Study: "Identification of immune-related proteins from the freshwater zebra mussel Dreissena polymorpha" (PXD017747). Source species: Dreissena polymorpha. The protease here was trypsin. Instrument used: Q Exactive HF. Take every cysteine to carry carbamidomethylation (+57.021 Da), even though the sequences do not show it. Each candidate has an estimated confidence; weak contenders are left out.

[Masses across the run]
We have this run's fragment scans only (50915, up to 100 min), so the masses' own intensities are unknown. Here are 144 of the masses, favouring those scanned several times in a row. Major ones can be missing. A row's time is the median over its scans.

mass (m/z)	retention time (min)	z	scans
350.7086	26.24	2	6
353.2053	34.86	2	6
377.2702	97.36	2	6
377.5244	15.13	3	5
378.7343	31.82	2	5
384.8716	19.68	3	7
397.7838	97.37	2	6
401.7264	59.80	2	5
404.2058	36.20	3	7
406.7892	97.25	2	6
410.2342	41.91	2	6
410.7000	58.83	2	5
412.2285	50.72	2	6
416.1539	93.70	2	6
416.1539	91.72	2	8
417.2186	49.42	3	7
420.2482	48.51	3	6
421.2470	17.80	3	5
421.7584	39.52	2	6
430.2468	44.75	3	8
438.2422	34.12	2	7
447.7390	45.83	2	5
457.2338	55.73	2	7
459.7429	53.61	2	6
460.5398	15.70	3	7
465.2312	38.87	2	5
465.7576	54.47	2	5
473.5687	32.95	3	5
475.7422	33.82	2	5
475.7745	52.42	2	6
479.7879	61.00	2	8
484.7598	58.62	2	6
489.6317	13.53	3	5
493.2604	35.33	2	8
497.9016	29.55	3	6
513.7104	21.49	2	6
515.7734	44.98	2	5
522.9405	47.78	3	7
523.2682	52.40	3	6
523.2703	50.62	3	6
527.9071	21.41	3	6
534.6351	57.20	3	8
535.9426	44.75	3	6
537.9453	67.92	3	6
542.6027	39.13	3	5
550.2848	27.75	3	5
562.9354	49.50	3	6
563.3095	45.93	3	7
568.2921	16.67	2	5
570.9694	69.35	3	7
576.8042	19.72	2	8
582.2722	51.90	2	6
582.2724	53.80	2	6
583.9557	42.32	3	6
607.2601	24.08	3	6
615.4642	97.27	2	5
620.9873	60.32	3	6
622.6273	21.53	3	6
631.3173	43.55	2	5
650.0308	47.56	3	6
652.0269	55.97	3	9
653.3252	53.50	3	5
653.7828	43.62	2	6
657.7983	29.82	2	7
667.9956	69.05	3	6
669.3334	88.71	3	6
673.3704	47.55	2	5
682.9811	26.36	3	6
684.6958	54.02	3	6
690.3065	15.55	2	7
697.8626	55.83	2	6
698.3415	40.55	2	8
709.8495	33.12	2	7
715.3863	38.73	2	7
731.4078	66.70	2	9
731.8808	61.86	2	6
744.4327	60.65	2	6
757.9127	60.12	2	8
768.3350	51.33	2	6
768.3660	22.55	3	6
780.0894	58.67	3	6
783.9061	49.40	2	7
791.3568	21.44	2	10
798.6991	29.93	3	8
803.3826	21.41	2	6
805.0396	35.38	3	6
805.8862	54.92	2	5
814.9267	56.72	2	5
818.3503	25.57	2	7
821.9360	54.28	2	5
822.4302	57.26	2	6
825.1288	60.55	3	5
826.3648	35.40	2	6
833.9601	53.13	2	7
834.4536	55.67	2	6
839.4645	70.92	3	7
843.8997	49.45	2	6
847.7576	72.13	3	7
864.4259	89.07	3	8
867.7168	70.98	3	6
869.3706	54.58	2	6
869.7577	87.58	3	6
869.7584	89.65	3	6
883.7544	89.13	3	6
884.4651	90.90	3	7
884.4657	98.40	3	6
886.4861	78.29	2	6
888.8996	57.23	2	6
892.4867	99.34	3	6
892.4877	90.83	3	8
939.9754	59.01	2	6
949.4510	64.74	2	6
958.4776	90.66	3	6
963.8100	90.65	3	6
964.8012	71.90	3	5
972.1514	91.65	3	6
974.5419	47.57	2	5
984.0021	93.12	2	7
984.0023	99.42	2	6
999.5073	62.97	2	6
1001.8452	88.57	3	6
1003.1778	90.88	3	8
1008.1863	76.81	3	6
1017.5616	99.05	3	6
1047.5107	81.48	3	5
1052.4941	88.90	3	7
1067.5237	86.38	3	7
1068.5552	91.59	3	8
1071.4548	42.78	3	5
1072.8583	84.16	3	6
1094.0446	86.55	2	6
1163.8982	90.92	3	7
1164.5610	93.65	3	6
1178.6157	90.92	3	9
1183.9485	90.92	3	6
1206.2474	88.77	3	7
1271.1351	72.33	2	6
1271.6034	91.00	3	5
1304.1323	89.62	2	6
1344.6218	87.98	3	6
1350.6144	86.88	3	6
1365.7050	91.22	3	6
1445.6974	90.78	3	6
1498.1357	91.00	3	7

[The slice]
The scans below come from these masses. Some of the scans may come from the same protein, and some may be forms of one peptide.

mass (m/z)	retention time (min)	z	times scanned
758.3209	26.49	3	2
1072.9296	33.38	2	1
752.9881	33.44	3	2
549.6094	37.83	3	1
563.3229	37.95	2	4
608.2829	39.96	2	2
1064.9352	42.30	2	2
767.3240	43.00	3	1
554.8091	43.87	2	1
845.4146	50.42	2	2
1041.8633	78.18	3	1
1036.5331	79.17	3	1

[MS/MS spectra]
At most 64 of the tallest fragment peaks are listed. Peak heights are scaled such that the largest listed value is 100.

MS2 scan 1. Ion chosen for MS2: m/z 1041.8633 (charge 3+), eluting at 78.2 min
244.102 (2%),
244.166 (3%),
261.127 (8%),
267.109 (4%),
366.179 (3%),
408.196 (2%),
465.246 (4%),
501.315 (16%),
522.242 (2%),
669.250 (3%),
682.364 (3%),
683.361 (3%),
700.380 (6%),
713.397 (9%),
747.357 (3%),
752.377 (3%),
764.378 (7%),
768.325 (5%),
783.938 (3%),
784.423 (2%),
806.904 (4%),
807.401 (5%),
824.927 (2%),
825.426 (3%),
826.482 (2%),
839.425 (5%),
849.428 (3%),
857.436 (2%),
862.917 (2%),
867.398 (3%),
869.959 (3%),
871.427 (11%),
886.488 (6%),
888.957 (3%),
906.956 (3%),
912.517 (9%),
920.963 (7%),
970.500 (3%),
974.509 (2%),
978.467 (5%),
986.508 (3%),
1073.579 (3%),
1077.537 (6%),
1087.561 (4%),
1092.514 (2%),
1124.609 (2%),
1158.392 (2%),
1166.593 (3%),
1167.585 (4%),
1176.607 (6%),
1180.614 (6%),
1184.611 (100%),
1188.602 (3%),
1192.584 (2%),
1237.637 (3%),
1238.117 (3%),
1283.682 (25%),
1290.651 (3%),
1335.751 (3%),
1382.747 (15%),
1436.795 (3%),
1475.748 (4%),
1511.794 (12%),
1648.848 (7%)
Match: LM(+15.99)FNKNPLVDTWHEVVPTCLPDVNLR
Probability: 99%
Assigned peaks:
244.102 (2%) = unassigned,
244.166 (3%) = unassigned,
261.127 (8%) = b2,
267.109 (4%) = int HE,
366.179 (3%) = int HEV,
408.196 (2%) = b3,
465.246 (4%) = int HEVV,
501.315 (16%) = y4,
522.242 (2%) = b4,
669.250 (3%) = unassigned,
682.364 (3%) = unassigned,
683.361 (3%) = y12-17(2+),
700.380 (6%) = b6-64,
713.397 (9%) = y6,
747.357 (3%) = b6-17,
752.377 (3%) = unassigned,
764.378 (7%) = b6,
768.325 (5%) = unassigned,
783.938 (3%) = unassigned,
784.423 (2%) = unassigned,
806.904 (4%) = b13(2+),
807.401 (5%) = b13(2+) isotope,
824.927 (2%) = y14(2+),
825.426 (3%) = y14(2+) isotope,
826.482 (2%) = y7,
839.425 (5%) = unassigned,
849.428 (3%) = unassigned,
857.436 (2%) = unassigned,
862.917 (2%) = b14-17(2+),
867.398 (3%) = unassigned,
869.959 (3%) = unassigned,
871.427 (11%) = b14(2+),
886.488 (6%) = unassigned,
888.957 (3%) = unassigned,
906.956 (3%) = unassigned,
912.517 (9%) = unassigned,
920.963 (7%) = b15(2+),
970.500 (3%) = b16(2+),
974.509 (2%) = b8,
978.467 (5%) = unassigned,
986.508 (3%) = y8,
1073.579 (3%) = b9,
1077.537 (6%) = unassigned,
1087.561 (4%) = y9,
1092.514 (2%) = unassigned,
1124.609 (2%) = b10-64,
1158.392 (2%) = unassigned,
1166.593 (3%) = y10-18,
1167.585 (4%) = y10-17,
1176.607 (6%) = unassigned,
1180.614 (6%) = y20(2+),
1184.611 (100%) = y10,
1188.602 (3%) = b10,
1192.584 (2%) = unassigned,
1237.637 (3%) = y21(2+),
1238.117 (3%) = unassigned,
1283.682 (25%) = y11,
1290.651 (3%) = unassigned,
1335.751 (3%) = unassigned,
1382.747 (15%) = y12,
1436.795 (3%) = unassigned,
1475.748 (4%) = b12,
1511.794 (12%) = y13,
1648.848 (7%) = y14

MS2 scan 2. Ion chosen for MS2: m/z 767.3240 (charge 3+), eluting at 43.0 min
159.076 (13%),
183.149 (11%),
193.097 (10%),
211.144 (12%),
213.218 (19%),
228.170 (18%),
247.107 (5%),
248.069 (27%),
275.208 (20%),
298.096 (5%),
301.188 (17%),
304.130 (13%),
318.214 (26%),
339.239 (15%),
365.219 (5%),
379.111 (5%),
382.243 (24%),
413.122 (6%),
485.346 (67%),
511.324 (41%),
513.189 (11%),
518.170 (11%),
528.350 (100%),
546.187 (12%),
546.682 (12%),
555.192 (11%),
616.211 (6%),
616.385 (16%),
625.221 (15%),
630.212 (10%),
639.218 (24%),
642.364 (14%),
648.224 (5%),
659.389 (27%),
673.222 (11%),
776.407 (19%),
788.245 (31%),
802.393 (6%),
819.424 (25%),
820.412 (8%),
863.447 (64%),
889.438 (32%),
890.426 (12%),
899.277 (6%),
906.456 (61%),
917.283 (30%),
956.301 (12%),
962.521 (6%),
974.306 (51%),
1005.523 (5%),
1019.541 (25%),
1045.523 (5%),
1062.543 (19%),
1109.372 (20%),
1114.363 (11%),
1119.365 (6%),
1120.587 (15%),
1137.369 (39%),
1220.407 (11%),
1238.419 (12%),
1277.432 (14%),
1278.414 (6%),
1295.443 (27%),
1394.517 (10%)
Match: GGTCHCDEGYTGVSCMPLK(+43.01)K
Probability: 90%
Assigned peaks:
159.076 (13%) = int GT,
183.149 (11%) = int PL-28,
193.097 (10%) = unassigned,
211.144 (12%) = int PL,
213.218 (19%) = unassigned,
228.170 (18%) = unassigned,
247.107 (5%) = unassigned,
248.069 (27%) = int SC,
275.208 (20%) = unassigned,
298.096 (5%) = int CH,
301.188 (17%) = y2-17,
304.130 (13%) = unassigned,
318.214 (26%) = y2,
339.239 (15%) = unassigned,
365.219 (5%) = unassigned,
379.111 (5%) = int SCM,
382.243 (24%) = int PLK(+43.01),
413.122 (6%) = int HCD,
485.346 (67%) = unassigned,
511.324 (41%) = y4-17,
513.189 (11%) = b5,
518.170 (11%) = unassigned,
528.350 (100%) = y4,
546.187 (12%) = unassigned,
546.682 (12%) = unassigned,
555.192 (11%) = unassigned,
616.211 (6%) = unassigned,
616.385 (16%) = unassigned,
625.221 (15%) = unassigned,
630.212 (10%) = unassigned,
639.218 (24%) = b12-18(2+),
642.364 (14%) = y5-17,
648.224 (5%) = b12(2+),
659.389 (27%) = y5,
673.222 (11%) = b6,
776.407 (19%) = unassigned,
788.245 (31%) = b7,
802.393 (6%) = y6-17,
819.424 (25%) = y6,
820.412 (8%) = unassigned,
863.447 (64%) = unassigned,
889.438 (32%) = y7-17,
890.426 (12%) = unassigned,
899.277 (6%) = b8-18,
906.456 (61%) = y7,
917.283 (30%) = b8,
956.301 (12%) = b9-18,
962.521 (6%) = unassigned,
974.306 (51%) = b9,
1005.523 (5%) = y8,
1019.541 (25%) = unassigned,
1045.523 (5%) = y9-17,
1062.543 (19%) = y9,
1109.372 (20%) = a10,
1114.363 (11%) = unassigned,
1119.365 (6%) = b10-18,
1120.587 (15%) = unassigned,
1137.369 (39%) = b10,
1220.407 (11%) = b11-18,
1238.419 (12%) = b11,
1277.432 (14%) = b12-18,
1278.414 (6%) = unassigned,
1295.443 (27%) = b12,
1394.517 (10%) = b13

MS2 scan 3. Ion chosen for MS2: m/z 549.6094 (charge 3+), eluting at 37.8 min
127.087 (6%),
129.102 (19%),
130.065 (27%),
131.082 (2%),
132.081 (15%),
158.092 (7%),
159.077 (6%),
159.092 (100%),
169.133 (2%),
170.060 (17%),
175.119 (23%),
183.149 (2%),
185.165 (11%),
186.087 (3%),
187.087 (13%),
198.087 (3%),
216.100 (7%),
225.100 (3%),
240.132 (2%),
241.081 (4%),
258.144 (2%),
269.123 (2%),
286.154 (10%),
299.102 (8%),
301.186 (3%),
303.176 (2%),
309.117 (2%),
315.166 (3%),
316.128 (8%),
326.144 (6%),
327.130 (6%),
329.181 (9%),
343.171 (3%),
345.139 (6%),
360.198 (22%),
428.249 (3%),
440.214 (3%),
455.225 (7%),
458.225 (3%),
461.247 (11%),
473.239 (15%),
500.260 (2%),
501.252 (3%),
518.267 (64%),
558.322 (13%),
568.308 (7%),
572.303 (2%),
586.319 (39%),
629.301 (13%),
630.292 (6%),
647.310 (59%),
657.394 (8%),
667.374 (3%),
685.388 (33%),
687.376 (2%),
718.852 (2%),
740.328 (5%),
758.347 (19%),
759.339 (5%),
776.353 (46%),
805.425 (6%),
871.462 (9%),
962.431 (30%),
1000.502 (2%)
Match: KEGSAIVWEEGTGQR
Probability: 99%
Assigned peaks:
127.087 (6%) = unassigned,
129.102 (19%) = unassigned,
130.065 (27%) = unassigned,
131.082 (2%) = int SA-28,
132.081 (15%) = unassigned,
158.092 (7%) = y1-17,
159.077 (6%) = int SA,
159.092 (100%) = imm W,
169.133 (2%) = unassigned,
170.060 (17%) = unassigned,
175.119 (23%) = y1,
183.149 (2%) = unassigned,
185.165 (11%) = unassigned,
186.087 (3%) = int GQ,
187.087 (13%) = unassigned,
198.087 (3%) = unassigned,
216.100 (7%) = unassigned,
225.100 (3%) = unassigned,
240.132 (2%) = b2-18,
241.081 (4%) = unassigned,
258.144 (2%) = b2,
269.123 (2%) = unassigned,
286.154 (10%) = y2-17,
299.102 (8%) = unassigned,
301.186 (3%) = unassigned,
303.176 (2%) = y2,
309.117 (2%) = unassigned,
315.166 (3%) = b3,
316.128 (8%) = int WE,
326.144 (6%) = unassigned,
327.130 (6%) = unassigned,
329.181 (9%) = int GSAI,
343.171 (3%) = y3-17,
345.139 (6%) = int EGSA,
360.198 (22%) = y3,
428.249 (3%) = unassigned,
440.214 (3%) = unassigned,
455.225 (7%) = b5-18,
458.225 (3%) = unassigned,
461.247 (11%) = y4,
473.239 (15%) = b5,
500.260 (2%) = y5-18,
501.252 (3%) = unassigned,
518.267 (64%) = y5,
558.322 (13%) = a6,
568.308 (7%) = b6-18,
572.303 (2%) = unassigned,
586.319 (39%) = b6,
629.301 (13%) = y6-18,
630.292 (6%) = unassigned,
647.310 (59%) = y6,
657.394 (8%) = a7,
667.374 (3%) = b7-18,
685.388 (33%) = b7,
687.376 (2%) = unassigned,
718.852 (2%) = unassigned,
740.328 (5%) = unassigned,
758.347 (19%) = y7-18,
759.339 (5%) = unassigned,
776.353 (46%) = y7,
805.425 (6%) = unassigned,
871.462 (9%) = b8,
962.431 (30%) = y8,
1000.502 (2%) = b9

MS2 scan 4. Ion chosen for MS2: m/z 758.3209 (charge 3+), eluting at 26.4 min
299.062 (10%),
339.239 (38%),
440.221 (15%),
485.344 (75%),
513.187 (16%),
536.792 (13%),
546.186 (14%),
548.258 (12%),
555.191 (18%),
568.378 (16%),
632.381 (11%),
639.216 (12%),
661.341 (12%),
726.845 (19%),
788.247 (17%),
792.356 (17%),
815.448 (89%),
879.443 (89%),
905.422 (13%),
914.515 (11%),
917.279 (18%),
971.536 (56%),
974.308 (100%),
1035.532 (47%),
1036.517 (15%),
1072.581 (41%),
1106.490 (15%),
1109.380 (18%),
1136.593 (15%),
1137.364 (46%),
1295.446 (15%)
Against scan 2, the neutral mass is about 27.01 Da lighter. Recurring here: that scan's b5, b7, b8, b9, b10 and b12. Shifted by that mass: scan 2's y5 to 632.381, y7 to 879.443, y9 to 1035.532.
Match: GGTCHCDEGYTGVSCM(+15.99)PLKK
Probability: 99%
Assigned peaks:
299.062 (10%) = unassigned,
339.239 (38%) = int PLK,
440.221 (15%) = y7(2+),
485.344 (75%) = y4,
513.187 (16%) = b5,
536.792 (13%) = unassigned,
546.186 (14%) = unassigned,
548.258 (12%) = unassigned,
555.191 (18%) = unassigned,
568.378 (16%) = y5-64,
632.381 (11%) = y5,
639.216 (12%) = b12-18(2+),
661.341 (12%) = unassigned,
726.845 (19%) = unassigned,
788.247 (17%) = b7,
792.356 (17%) = y14-17(2+),
815.448 (89%) = y7-64,
879.443 (89%) = y7,
905.422 (13%) = unassigned,
914.515 (11%) = y8-64,
917.279 (18%) = b8,
971.536 (56%) = y9-64,
974.308 (100%) = b9,
1035.532 (47%) = y9,
1036.517 (15%) = unassigned,
1072.581 (41%) = y10-64,
1106.490 (15%) = unassigned,
1109.380 (18%) = a10,
1136.593 (15%) = y10,
1137.364 (46%) = b10,
1295.446 (15%) = b12

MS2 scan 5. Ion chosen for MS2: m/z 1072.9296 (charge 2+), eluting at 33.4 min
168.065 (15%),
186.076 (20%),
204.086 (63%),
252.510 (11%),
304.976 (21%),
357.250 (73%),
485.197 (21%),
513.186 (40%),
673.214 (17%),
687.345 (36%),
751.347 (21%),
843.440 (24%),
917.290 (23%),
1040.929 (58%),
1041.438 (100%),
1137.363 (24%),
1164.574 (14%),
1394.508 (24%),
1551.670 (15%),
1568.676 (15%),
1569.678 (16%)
Compared with scan 4, the neutral mass is about 128.10 Da lighter. The peaks in common include scan 4's b5, b8 and b10. Shifted by that mass: that scan's y4 to 357.250 (y3 here), y7 to 751.347 (y6 here).
Match: GGTCHCDEGYTGVSCM(+15.99)PLK
Probability: 90%
Assigned peaks:
168.065 (15%) = unassigned,
186.076 (20%) = unassigned,
204.086 (63%) = unassigned,
252.510 (11%) = unassigned,
304.976 (21%) = unassigned,
357.250 (73%) = y3,
485.197 (21%) = unassigned,
513.186 (40%) = b5,
673.214 (17%) = b6,
687.345 (36%) = y6-64,
751.347 (21%) = y6,
843.440 (24%) = y8-64,
917.290 (23%) = b8,
1040.929 (58%) = precursor-64(2+),
1041.438 (100%) = precursor-64(2+) isotope,
1137.363 (24%) = b10,
1164.574 (14%) = y11-64,
1394.508 (24%) = b13,
1551.670 (15%) = unassigned,
1568.676 (15%) = y14-64,
1569.678 (16%) = y14-64 isotope

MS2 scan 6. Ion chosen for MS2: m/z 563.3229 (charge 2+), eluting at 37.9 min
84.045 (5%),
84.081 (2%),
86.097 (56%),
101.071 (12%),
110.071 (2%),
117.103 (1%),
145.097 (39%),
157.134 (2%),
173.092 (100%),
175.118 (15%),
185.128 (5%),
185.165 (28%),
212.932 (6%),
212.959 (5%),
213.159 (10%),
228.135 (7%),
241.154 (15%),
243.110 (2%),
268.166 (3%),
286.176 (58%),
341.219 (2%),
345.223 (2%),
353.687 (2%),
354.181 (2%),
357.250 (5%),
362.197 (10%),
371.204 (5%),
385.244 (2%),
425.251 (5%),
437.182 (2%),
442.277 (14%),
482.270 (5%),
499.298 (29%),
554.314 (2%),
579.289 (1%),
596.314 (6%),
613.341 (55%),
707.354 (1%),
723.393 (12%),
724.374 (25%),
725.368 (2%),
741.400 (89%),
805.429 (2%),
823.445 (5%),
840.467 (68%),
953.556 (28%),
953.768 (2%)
Match: TALVQNGPGLR
Probability: 99%
Assigned peaks:
84.045 (5%) = imm Q-17,
84.081 (2%) = unassigned,
86.097 (56%) = imm L/I,
101.071 (12%) = imm Q,
110.071 (2%) = unassigned,
117.103 (1%) = unassigned,
145.097 (39%) = a2,
157.134 (2%) = int AL-28,
173.092 (100%) = b2,
175.118 (15%) = y1,
185.128 (5%) = int AL,
185.165 (28%) = int LV-28,
212.932 (6%) = unassigned,
212.959 (5%) = unassigned,
213.159 (10%) = int LV,
228.135 (7%) = int VQ,
241.154 (15%) = unassigned,
243.110 (2%) = int QN,
268.166 (3%) = b3-18,
286.176 (58%) = b3,
341.219 (2%) = int LVQ,
345.223 (2%) = y3,
353.687 (2%) = unassigned,
354.181 (2%) = unassigned,
357.250 (5%) = a4,
362.197 (10%) = unassigned,
371.204 (5%) = y7(2+),
385.244 (2%) = b4,
425.251 (5%) = y4-17,
437.182 (2%) = unassigned,
442.277 (14%) = y4,
482.270 (5%) = y5-17,
499.298 (29%) = y5,
554.314 (2%) = precursor-18(2+),
579.289 (1%) = unassigned,
596.314 (6%) = y6-17,
613.341 (55%) = y6,
707.354 (1%) = unassigned,
723.393 (12%) = unassigned,
724.374 (25%) = y7-17,
725.368 (2%) = unassigned,
741.400 (89%) = y7,
805.429 (2%) = unassigned,
823.445 (5%) = y8-17,
840.467 (68%) = y8,
953.556 (28%) = y9,
953.768 (2%) = unassigned

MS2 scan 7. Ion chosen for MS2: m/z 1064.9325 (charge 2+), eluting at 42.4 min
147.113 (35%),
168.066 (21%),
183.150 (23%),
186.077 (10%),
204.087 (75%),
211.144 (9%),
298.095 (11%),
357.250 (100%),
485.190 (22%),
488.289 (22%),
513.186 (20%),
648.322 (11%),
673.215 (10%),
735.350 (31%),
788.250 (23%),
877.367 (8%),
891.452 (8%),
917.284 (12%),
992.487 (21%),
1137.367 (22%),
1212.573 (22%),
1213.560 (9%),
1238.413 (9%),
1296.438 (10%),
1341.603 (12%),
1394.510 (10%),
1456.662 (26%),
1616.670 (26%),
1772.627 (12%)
Against scan 5, this peptide measures about 15.99 Da lighter. Recurring here: that scan's b5, b6, b8, b10, b13 and y3. Moved by the same mass: scan 5's y6 to 735.350.
Match: GGTCHCDEGYTGVSCMPLK
Probability: 99%
Assigned peaks:
147.113 (35%) = y1,
168.066 (21%) = unassigned,
183.150 (23%) = int PL-28,
186.077 (10%) = unassigned,
204.087 (75%) = unassigned,
211.144 (9%) = int PL,
298.095 (11%) = int CH,
357.250 (100%) = y3,
485.190 (22%) = a5,
488.289 (22%) = y4,
513.186 (20%) = b5,
648.322 (11%) = y5,
673.215 (10%) = b6,
735.350 (31%) = y6,
788.250 (23%) = b7,
877.367 (8%) = y15(2+),
891.452 (8%) = y8,
917.284 (12%) = b8,
992.487 (21%) = y9,
1137.367 (22%) = b10,
1212.573 (22%) = y11,
1213.560 (9%) = unassigned,
1238.413 (9%) = b11,
1296.438 (10%) = unassigned,
1341.603 (12%) = y12,
1394.510 (10%) = b13,
1456.662 (26%) = y13,
1616.670 (26%) = y14,
1772.627 (12%) = b16

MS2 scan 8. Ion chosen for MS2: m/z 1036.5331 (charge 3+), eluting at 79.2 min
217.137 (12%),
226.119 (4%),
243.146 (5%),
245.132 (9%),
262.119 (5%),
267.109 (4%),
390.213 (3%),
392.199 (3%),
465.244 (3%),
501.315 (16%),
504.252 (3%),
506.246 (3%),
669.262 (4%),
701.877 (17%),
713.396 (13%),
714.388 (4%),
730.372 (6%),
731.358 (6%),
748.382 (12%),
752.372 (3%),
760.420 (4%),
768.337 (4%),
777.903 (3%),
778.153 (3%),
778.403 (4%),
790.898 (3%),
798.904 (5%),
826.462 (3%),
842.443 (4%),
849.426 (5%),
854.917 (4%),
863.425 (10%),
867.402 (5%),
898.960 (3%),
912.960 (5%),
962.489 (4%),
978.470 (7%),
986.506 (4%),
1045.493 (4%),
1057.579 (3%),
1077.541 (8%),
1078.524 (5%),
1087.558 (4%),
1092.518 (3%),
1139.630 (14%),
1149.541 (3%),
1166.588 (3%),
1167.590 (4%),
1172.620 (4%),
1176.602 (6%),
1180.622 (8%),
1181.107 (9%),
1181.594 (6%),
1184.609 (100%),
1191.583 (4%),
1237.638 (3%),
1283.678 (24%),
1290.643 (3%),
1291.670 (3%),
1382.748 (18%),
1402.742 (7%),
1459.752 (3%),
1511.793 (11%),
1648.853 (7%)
Relative to scan 1, this peptide measures about 15.99 Da lighter. The peaks in common include that scan's y9, y10, y11, y12, y13, y14, y20(2+) and y21(2+). Moved by the same mass: scan 1's b2 to 245.132, b3 to 392.199, b4 to 506.246, b6 to 748.382, b9 to 1057.579.
Match: LMFNKNPLVDTWHEVVPTCLPDVNLR
Probability: 99%
Assigned peaks:
217.137 (12%) = a2,
226.119 (4%) = unassigned,
243.146 (5%) = int NK,
245.132 (9%) = b2,
262.119 (5%) = int FN,
267.109 (4%) = int HE,
390.213 (3%) = int FNK,
392.199 (3%) = b3,
465.244 (3%) = int HEVV,
501.315 (16%) = y4,
504.252 (3%) = unassigned,
506.246 (3%) = b4,
669.262 (4%) = unassigned,
701.877 (17%) = unassigned,
713.396 (13%) = y6,
714.388 (4%) = unassigned,
730.372 (6%) = b12(2+),
731.358 (6%) = b6-17,
748.382 (12%) = b6,
752.372 (3%) = unassigned,
760.420 (4%) = unassigned,
768.337 (4%) = unassigned,
777.903 (3%) = unassigned,
778.153 (3%) = unassigned,
778.403 (4%) = unassigned,
790.898 (3%) = unassigned,
798.904 (5%) = b13(2+),
826.462 (3%) = unassigned,
842.443 (4%) = unassigned,
849.426 (5%) = unassigned,
854.917 (4%) = b14-17(2+),
863.425 (10%) = b14(2+),
867.402 (5%) = unassigned,
898.960 (3%) = unassigned,
912.960 (5%) = b15(2+),
962.489 (4%) = b16(2+),
978.470 (7%) = unassigned,
986.506 (4%) = y8,
1045.493 (4%) = unassigned,
1057.579 (3%) = b9,
1077.541 (8%) = unassigned,
1078.524 (5%) = unassigned,
1087.558 (4%) = y9,
1092.518 (3%) = unassigned,
1139.630 (14%) = unassigned,
1149.541 (3%) = unassigned,
1166.588 (3%) = y10-18,
1167.590 (4%) = y10-17,
1172.620 (4%) = b10,
1176.602 (6%) = unassigned,
1180.622 (8%) = y20(2+),
1181.107 (9%) = unassigned,
1181.594 (6%) = unassigned,
1184.609 (100%) = y10,
1191.583 (4%) = unassigned,
1237.638 (3%) = y21(2+),
1283.678 (24%) = y11,
1290.643 (3%) = unassigned,
1291.670 (3%) = unassigned,
1382.748 (18%) = y12,
1402.742 (7%) = unassigned,
1459.752 (3%) = b12,
1511.793 (11%) = y13,
1648.853 (7%) = y14

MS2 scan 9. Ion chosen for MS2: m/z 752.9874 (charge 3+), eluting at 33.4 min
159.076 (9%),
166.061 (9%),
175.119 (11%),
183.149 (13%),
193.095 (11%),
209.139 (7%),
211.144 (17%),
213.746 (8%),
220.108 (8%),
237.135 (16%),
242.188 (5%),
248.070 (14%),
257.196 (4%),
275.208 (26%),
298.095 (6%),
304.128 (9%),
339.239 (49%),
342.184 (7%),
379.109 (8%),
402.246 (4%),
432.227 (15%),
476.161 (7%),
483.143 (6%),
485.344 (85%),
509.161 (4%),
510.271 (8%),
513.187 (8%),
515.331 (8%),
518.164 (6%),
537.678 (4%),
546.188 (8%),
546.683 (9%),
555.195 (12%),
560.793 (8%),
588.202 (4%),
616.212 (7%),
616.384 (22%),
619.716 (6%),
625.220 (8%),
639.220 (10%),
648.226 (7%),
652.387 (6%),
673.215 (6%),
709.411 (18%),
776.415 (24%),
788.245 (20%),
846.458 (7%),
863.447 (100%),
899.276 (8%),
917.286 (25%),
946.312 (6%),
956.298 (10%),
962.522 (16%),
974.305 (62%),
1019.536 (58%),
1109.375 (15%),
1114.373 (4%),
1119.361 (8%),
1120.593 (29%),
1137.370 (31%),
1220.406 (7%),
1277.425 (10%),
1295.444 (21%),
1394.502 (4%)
Against scan 4, this peptide measures about 16.00 Da lighter. The peaks in common include that scan's b5, b7, b8, b9, b10, b12 and y4. Shifted by that mass, divided by the ion's charge: scan 4's y5 to 616.384, y7 to 863.447, y7(2+) to 432.227, y9 to 1019.536, y10 to 1120.593.
Match: GGTCHCDEGYTGVSCMPLKK
Probability: 99%
Assigned peaks:
159.076 (9%) = int GT,
166.061 (9%) = unassigned,
175.119 (11%) = unassigned,
183.149 (13%) = int PL-28,
193.095 (11%) = unassigned,
209.139 (7%) = unassigned,
211.144 (17%) = int PL,
213.746 (8%) = unassigned,
220.108 (8%) = unassigned,
237.135 (16%) = unassigned,
242.188 (5%) = int LK,
248.070 (14%) = int SC,
257.196 (4%) = y2-18,
275.208 (26%) = y2,
298.095 (6%) = int CH,
304.128 (9%) = unassigned,
339.239 (49%) = int PLK,
342.184 (7%) = int MPL,
379.109 (8%) = int SCM,
402.246 (4%) = unassigned,
432.227 (15%) = y7(2+),
476.161 (7%) = int SCMP,
483.143 (6%) = unassigned,
485.344 (85%) = y4,
509.161 (4%) = unassigned,
510.271 (8%) = y9(2+),
513.187 (8%) = b5,
515.331 (8%) = unassigned,
518.164 (6%) = unassigned,
537.678 (4%) = unassigned,
546.188 (8%) = unassigned,
546.683 (9%) = unassigned,
555.195 (12%) = unassigned,
560.793 (8%) = y10(2+),
588.202 (4%) = unassigned,
616.212 (7%) = unassigned,
616.384 (22%) = y5,
619.716 (6%) = b11(2+),
625.220 (8%) = unassigned,
639.220 (10%) = b12-18(2+),
648.226 (7%) = b12(2+),
652.387 (6%) = unassigned,
673.215 (6%) = b6,
709.411 (18%) = unassigned,
776.415 (24%) = y6,
788.245 (20%) = b7,
846.458 (7%) = unassigned,
863.447 (100%) = y7,
899.276 (8%) = b8-18,
917.286 (25%) = b8,
946.312 (6%) = a9,
956.298 (10%) = b9-18,
962.522 (16%) = y8,
974.305 (62%) = b9,
1019.536 (58%) = y9,
1109.375 (15%) = a10,
1114.373 (4%) = unassigned,
1119.361 (8%) = b10-18,
1120.593 (29%) = y10,
1137.370 (31%) = b10,
1220.406 (7%) = b11-18,
1277.425 (10%) = b12-18,
1295.444 (21%) = b12,
1394.502 (4%) = b13

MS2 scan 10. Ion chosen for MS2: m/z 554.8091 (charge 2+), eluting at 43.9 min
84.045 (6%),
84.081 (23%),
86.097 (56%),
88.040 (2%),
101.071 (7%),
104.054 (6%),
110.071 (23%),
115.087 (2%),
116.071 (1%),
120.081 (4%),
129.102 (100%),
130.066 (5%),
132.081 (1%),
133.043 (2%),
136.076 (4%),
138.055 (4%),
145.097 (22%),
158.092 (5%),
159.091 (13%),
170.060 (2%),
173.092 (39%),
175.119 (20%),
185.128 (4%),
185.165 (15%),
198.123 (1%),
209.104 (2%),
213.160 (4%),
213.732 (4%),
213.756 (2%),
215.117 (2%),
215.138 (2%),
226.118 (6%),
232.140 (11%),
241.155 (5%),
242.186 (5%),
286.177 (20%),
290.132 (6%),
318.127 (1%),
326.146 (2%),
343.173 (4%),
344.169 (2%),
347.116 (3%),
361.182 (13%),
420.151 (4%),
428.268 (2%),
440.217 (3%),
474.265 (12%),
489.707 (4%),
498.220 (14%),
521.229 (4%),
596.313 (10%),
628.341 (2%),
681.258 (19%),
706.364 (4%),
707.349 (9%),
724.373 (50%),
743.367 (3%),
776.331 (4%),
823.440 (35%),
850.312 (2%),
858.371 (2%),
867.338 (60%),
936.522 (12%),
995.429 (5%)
Compared with scan 6, the neutral mass is about 17.03 Da lighter. Recurring here: scan 6's b2, b3 and y1. Shifted by that mass: that scan's y6 to 596.313, y7 to 724.373, y8 to 823.440, y9 to 936.522.
Match: TALVQN(-17.03)GPGLR
Probability: 60%
Next best: TALVQ(-17.03)NGPGLR - 10%
Assigned peaks, taking the likeliest candidate:
84.045 (6%) = imm Q-17,
84.081 (23%) = unassigned,
86.097 (56%) = imm L/I,
88.040 (2%) = unassigned,
101.071 (7%) = imm Q,
104.054 (6%) = unassigned,
110.071 (23%) = unassigned,
115.087 (2%) = unassigned,
116.071 (1%) = unassigned,
120.081 (4%) = unassigned,
129.102 (100%) = unassigned,
130.066 (5%) = unassigned,
132.081 (1%) = unassigned,
133.043 (2%) = unassigned,
136.076 (4%) = unassigned,
138.055 (4%) = unassigned,
145.097 (22%) = a2,
158.092 (5%) = y1-17,
159.091 (13%) = unassigned,
170.060 (2%) = unassigned,
173.092 (39%) = b2,
175.119 (20%) = y1,
185.128 (4%) = unassigned,
185.165 (15%) = unassigned,
198.123 (1%) = unassigned,
209.104 (2%) = unassigned,
213.160 (4%) = unassigned,
213.732 (4%) = unassigned,
213.756 (2%) = unassigned,
215.117 (2%) = unassigned,
215.138 (2%) = unassigned,
226.118 (6%) = unassigned,
232.140 (11%) = unassigned,
241.155 (5%) = unassigned,
242.186 (5%) = unassigned,
286.177 (20%) = b3,
290.132 (6%) = unassigned,
318.127 (1%) = unassigned,
326.146 (2%) = unassigned,
343.173 (4%) = unassigned,
344.169 (2%) = unassigned,
347.116 (3%) = unassigned,
361.182 (13%) = unassigned,
420.151 (4%) = unassigned,
428.268 (2%) = unassigned,
440.217 (3%) = unassigned,
474.265 (12%) = unassigned,
489.707 (4%) = unassigned,
498.220 (14%) = unassigned,
521.229 (4%) = unassigned,
596.313 (10%) = y6,
628.341 (2%) = unassigned,
681.258 (19%) = unassigned,
706.364 (4%) = unassigned,
707.349 (9%) = y7-17,
724.373 (50%) = y7,
743.367 (3%) = unassigned,
776.331 (4%) = unassigned,
823.440 (35%) = y8,
850.312 (2%) = unassigned,
858.371 (2%) = unassigned,
867.338 (60%) = unassigned,
936.522 (12%) = y9,
995.429 (5%) = unassigned

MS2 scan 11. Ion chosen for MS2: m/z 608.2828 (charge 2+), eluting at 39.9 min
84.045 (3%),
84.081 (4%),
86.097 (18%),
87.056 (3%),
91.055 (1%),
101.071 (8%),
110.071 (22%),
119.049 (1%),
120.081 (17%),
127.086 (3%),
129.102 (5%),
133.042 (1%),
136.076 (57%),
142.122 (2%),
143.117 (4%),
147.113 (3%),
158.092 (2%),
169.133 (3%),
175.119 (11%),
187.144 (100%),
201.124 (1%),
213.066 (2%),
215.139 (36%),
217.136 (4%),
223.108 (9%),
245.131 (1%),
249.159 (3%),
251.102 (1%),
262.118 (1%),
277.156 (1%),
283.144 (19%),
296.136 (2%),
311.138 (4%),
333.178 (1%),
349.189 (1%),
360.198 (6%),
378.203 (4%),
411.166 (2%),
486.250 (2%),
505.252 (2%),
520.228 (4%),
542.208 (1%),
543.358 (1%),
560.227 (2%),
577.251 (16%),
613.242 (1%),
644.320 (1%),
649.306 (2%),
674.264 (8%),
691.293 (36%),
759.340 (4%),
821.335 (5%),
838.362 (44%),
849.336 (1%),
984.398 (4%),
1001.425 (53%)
Match: TLYFNGCGQR
Probability: 99%
Assigned peaks:
84.045 (3%) = imm Q-17,
84.081 (4%) = unassigned,
86.097 (18%) = imm L/I,
87.056 (3%) = imm N,
91.055 (1%) = unassigned,
101.071 (8%) = imm Q,
110.071 (22%) = unassigned,
119.049 (1%) = unassigned,
120.081 (17%) = imm F,
127.086 (3%) = unassigned,
129.102 (5%) = unassigned,
133.042 (1%) = imm C(cam),
136.076 (57%) = imm Y,
142.122 (2%) = unassigned,
143.117 (4%) = unassigned,
147.113 (3%) = unassigned,
158.092 (2%) = y1-17,
169.133 (3%) = unassigned,
175.119 (11%) = y1,
187.144 (100%) = a2,
201.124 (1%) = unassigned,
213.066 (2%) = unassigned,
215.139 (36%) = b2,
217.136 (4%) = unassigned,
223.108 (9%) = unassigned,
245.131 (1%) = unassigned,
249.159 (3%) = int LY-28,
251.102 (1%) = unassigned,
262.118 (1%) = int FN,
277.156 (1%) = int LY,
283.144 (19%) = int YF-28,
296.136 (2%) = unassigned,
311.138 (4%) = int YF,
333.178 (1%) = unassigned,
349.189 (1%) = unassigned,
360.198 (6%) = y3,
378.203 (4%) = b3,
411.166 (2%) = unassigned,
486.250 (2%) = unassigned,
505.252 (2%) = unassigned,
520.228 (4%) = y4,
542.208 (1%) = unassigned,
543.358 (1%) = unassigned,
560.227 (2%) = y5-17,
577.251 (16%) = y5,
613.242 (1%) = unassigned,
644.320 (1%) = unassigned,
649.306 (2%) = unassigned,
674.264 (8%) = y6-17,
691.293 (36%) = y6,
759.340 (4%) = unassigned,
821.335 (5%) = y7-17,
838.362 (44%) = y7,
849.336 (1%) = unassigned,
984.398 (4%) = y8-17,
1001.425 (53%) = y8

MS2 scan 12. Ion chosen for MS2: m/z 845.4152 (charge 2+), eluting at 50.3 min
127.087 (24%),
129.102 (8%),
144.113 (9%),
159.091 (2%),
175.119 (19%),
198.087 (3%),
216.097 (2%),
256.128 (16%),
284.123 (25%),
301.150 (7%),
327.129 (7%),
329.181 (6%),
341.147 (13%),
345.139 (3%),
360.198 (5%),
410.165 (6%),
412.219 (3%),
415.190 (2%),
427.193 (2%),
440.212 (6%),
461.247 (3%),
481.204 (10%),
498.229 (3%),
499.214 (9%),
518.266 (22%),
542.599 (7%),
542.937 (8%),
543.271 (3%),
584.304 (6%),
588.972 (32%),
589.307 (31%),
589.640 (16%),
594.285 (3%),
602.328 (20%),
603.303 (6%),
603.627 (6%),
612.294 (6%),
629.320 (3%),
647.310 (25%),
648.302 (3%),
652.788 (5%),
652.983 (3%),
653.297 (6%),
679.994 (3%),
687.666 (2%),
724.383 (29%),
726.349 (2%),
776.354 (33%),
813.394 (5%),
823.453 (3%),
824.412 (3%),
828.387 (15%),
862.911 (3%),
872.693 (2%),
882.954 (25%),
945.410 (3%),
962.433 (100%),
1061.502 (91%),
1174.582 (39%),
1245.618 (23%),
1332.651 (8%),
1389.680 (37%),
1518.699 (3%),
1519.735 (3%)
Relative to scan 3, this peptide measures about 43.01 Da heavier. Recurring here: scan 3's y1, y3, y4, y5, y6, y7 and y8. Moved by the same mass: that scan's b2 to 301.150, b6 to 629.320.
Match: K(+43.01)EGSAIVWEEGTGQR
Probability: 85%
Assigned peaks:
127.087 (24%) = unassigned,
129.102 (8%) = unassigned,
144.113 (9%) = a1,
159.091 (2%) = imm W,
175.119 (19%) = y1,
198.087 (3%) = int GSA-18,
216.097 (2%) = int GSA,
256.128 (16%) = unassigned,
284.123 (25%) = b2-17,
301.150 (7%) = b2,
327.129 (7%) = unassigned,
329.181 (6%) = int GSAI,
341.147 (13%) = b3-17,
345.139 (3%) = int EGSA,
360.198 (5%) = y3,
410.165 (6%) = unassigned,
412.219 (3%) = unassigned,
415.190 (2%) = unassigned,
427.193 (2%) = b4-18,
440.212 (6%) = unassigned,
461.247 (3%) = y4,
481.204 (10%) = unassigned,
498.229 (3%) = b5-18,
499.214 (9%) = b5-17,
518.266 (22%) = y5,
542.599 (7%) = unassigned,
542.937 (8%) = unassigned,
543.271 (3%) = unassigned,
584.304 (6%) = unassigned,
588.972 (32%) = unassigned,
589.307 (31%) = unassigned,
589.640 (16%) = unassigned,
594.285 (3%) = unassigned,
602.328 (20%) = unassigned,
603.303 (6%) = unassigned,
603.627 (6%) = unassigned,
612.294 (6%) = b6-17,
629.320 (3%) = b6,
647.310 (25%) = y6,
648.302 (3%) = unassigned,
652.788 (5%) = unassigned,
652.983 (3%) = unassigned,
653.297 (6%) = unassigned,
679.994 (3%) = unassigned,
687.666 (2%) = unassigned,
724.383 (29%) = unassigned,
726.349 (2%) = unassigned,
776.354 (33%) = y7,
813.394 (5%) = unassigned,
823.453 (3%) = unassigned,
824.412 (3%) = unassigned,
828.387 (15%) = unassigned,
862.911 (3%) = unassigned,
872.693 (2%) = unassigned,
882.954 (25%) = unassigned,
945.410 (3%) = y8-17,
962.433 (100%) = y8,
1061.502 (91%) = y9,
1174.582 (39%) = y10,
1245.618 (23%) = y11,
1332.651 (8%) = y12,
1389.680 (37%) = y13,
1518.699 (3%) = y14,
1519.735 (3%) = unassigned

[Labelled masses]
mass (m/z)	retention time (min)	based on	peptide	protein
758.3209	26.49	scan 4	GGTCHCDEGYTGVSCM(+15.99)PLKK	Reelin (A0A9D4FR46)
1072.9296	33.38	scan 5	GGTCHCDEGYTGVSCM(+15.99)PLK	Reelin (A0A9D4FR46)
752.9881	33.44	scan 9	GGTCHCDEGYTGVSCMPLKK	Reelin (A0A9D4FR46)
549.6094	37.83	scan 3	KEGSAIVWEEGTGQR	Reelin (A0A9D4FR46)
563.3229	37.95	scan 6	TALVQNGPGLR	Reelin (A0A9D4FR46)
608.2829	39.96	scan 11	TLYFNGCGQR	Reelin (A0A9D4FR46)
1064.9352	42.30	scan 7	GGTCHCDEGYTGVSCMPLK	Reelin (A0A9D4FR46)
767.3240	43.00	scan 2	GGTCHCDEGYTGVSCMPLK(+43.01)K	Reelin (A0A9D4FR46)
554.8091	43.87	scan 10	TALVQN(-17.03)GPGLR (uncertain)	Reelin (A0A9D4FR46), if the peptide is right
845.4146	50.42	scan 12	K(+43.01)EGSAIVWEEGTGQR	Reelin (A0A9D4FR46)
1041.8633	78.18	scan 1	LM(+15.99)FNKNPLVDTWHEVVPTCLPDVNLR	Reelin (A0A9D4FR46)
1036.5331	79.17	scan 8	LMFNKNPLVDTWHEVVPTCLPDVNLR	Reelin (A0A9D4FR46)

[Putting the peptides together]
- Scans 1, 2, 3, 4, 5, 6, 7, 8, 9, 11 and 12: 6 peptides of Reelin (DPMN_131701, A0A9D4FR46). These scans cover residues 1762-1772, 1920-1934, 1972-1997, 2074-2093 and 2134-2143 of its 2271 residues. Scan 10 may belong here too.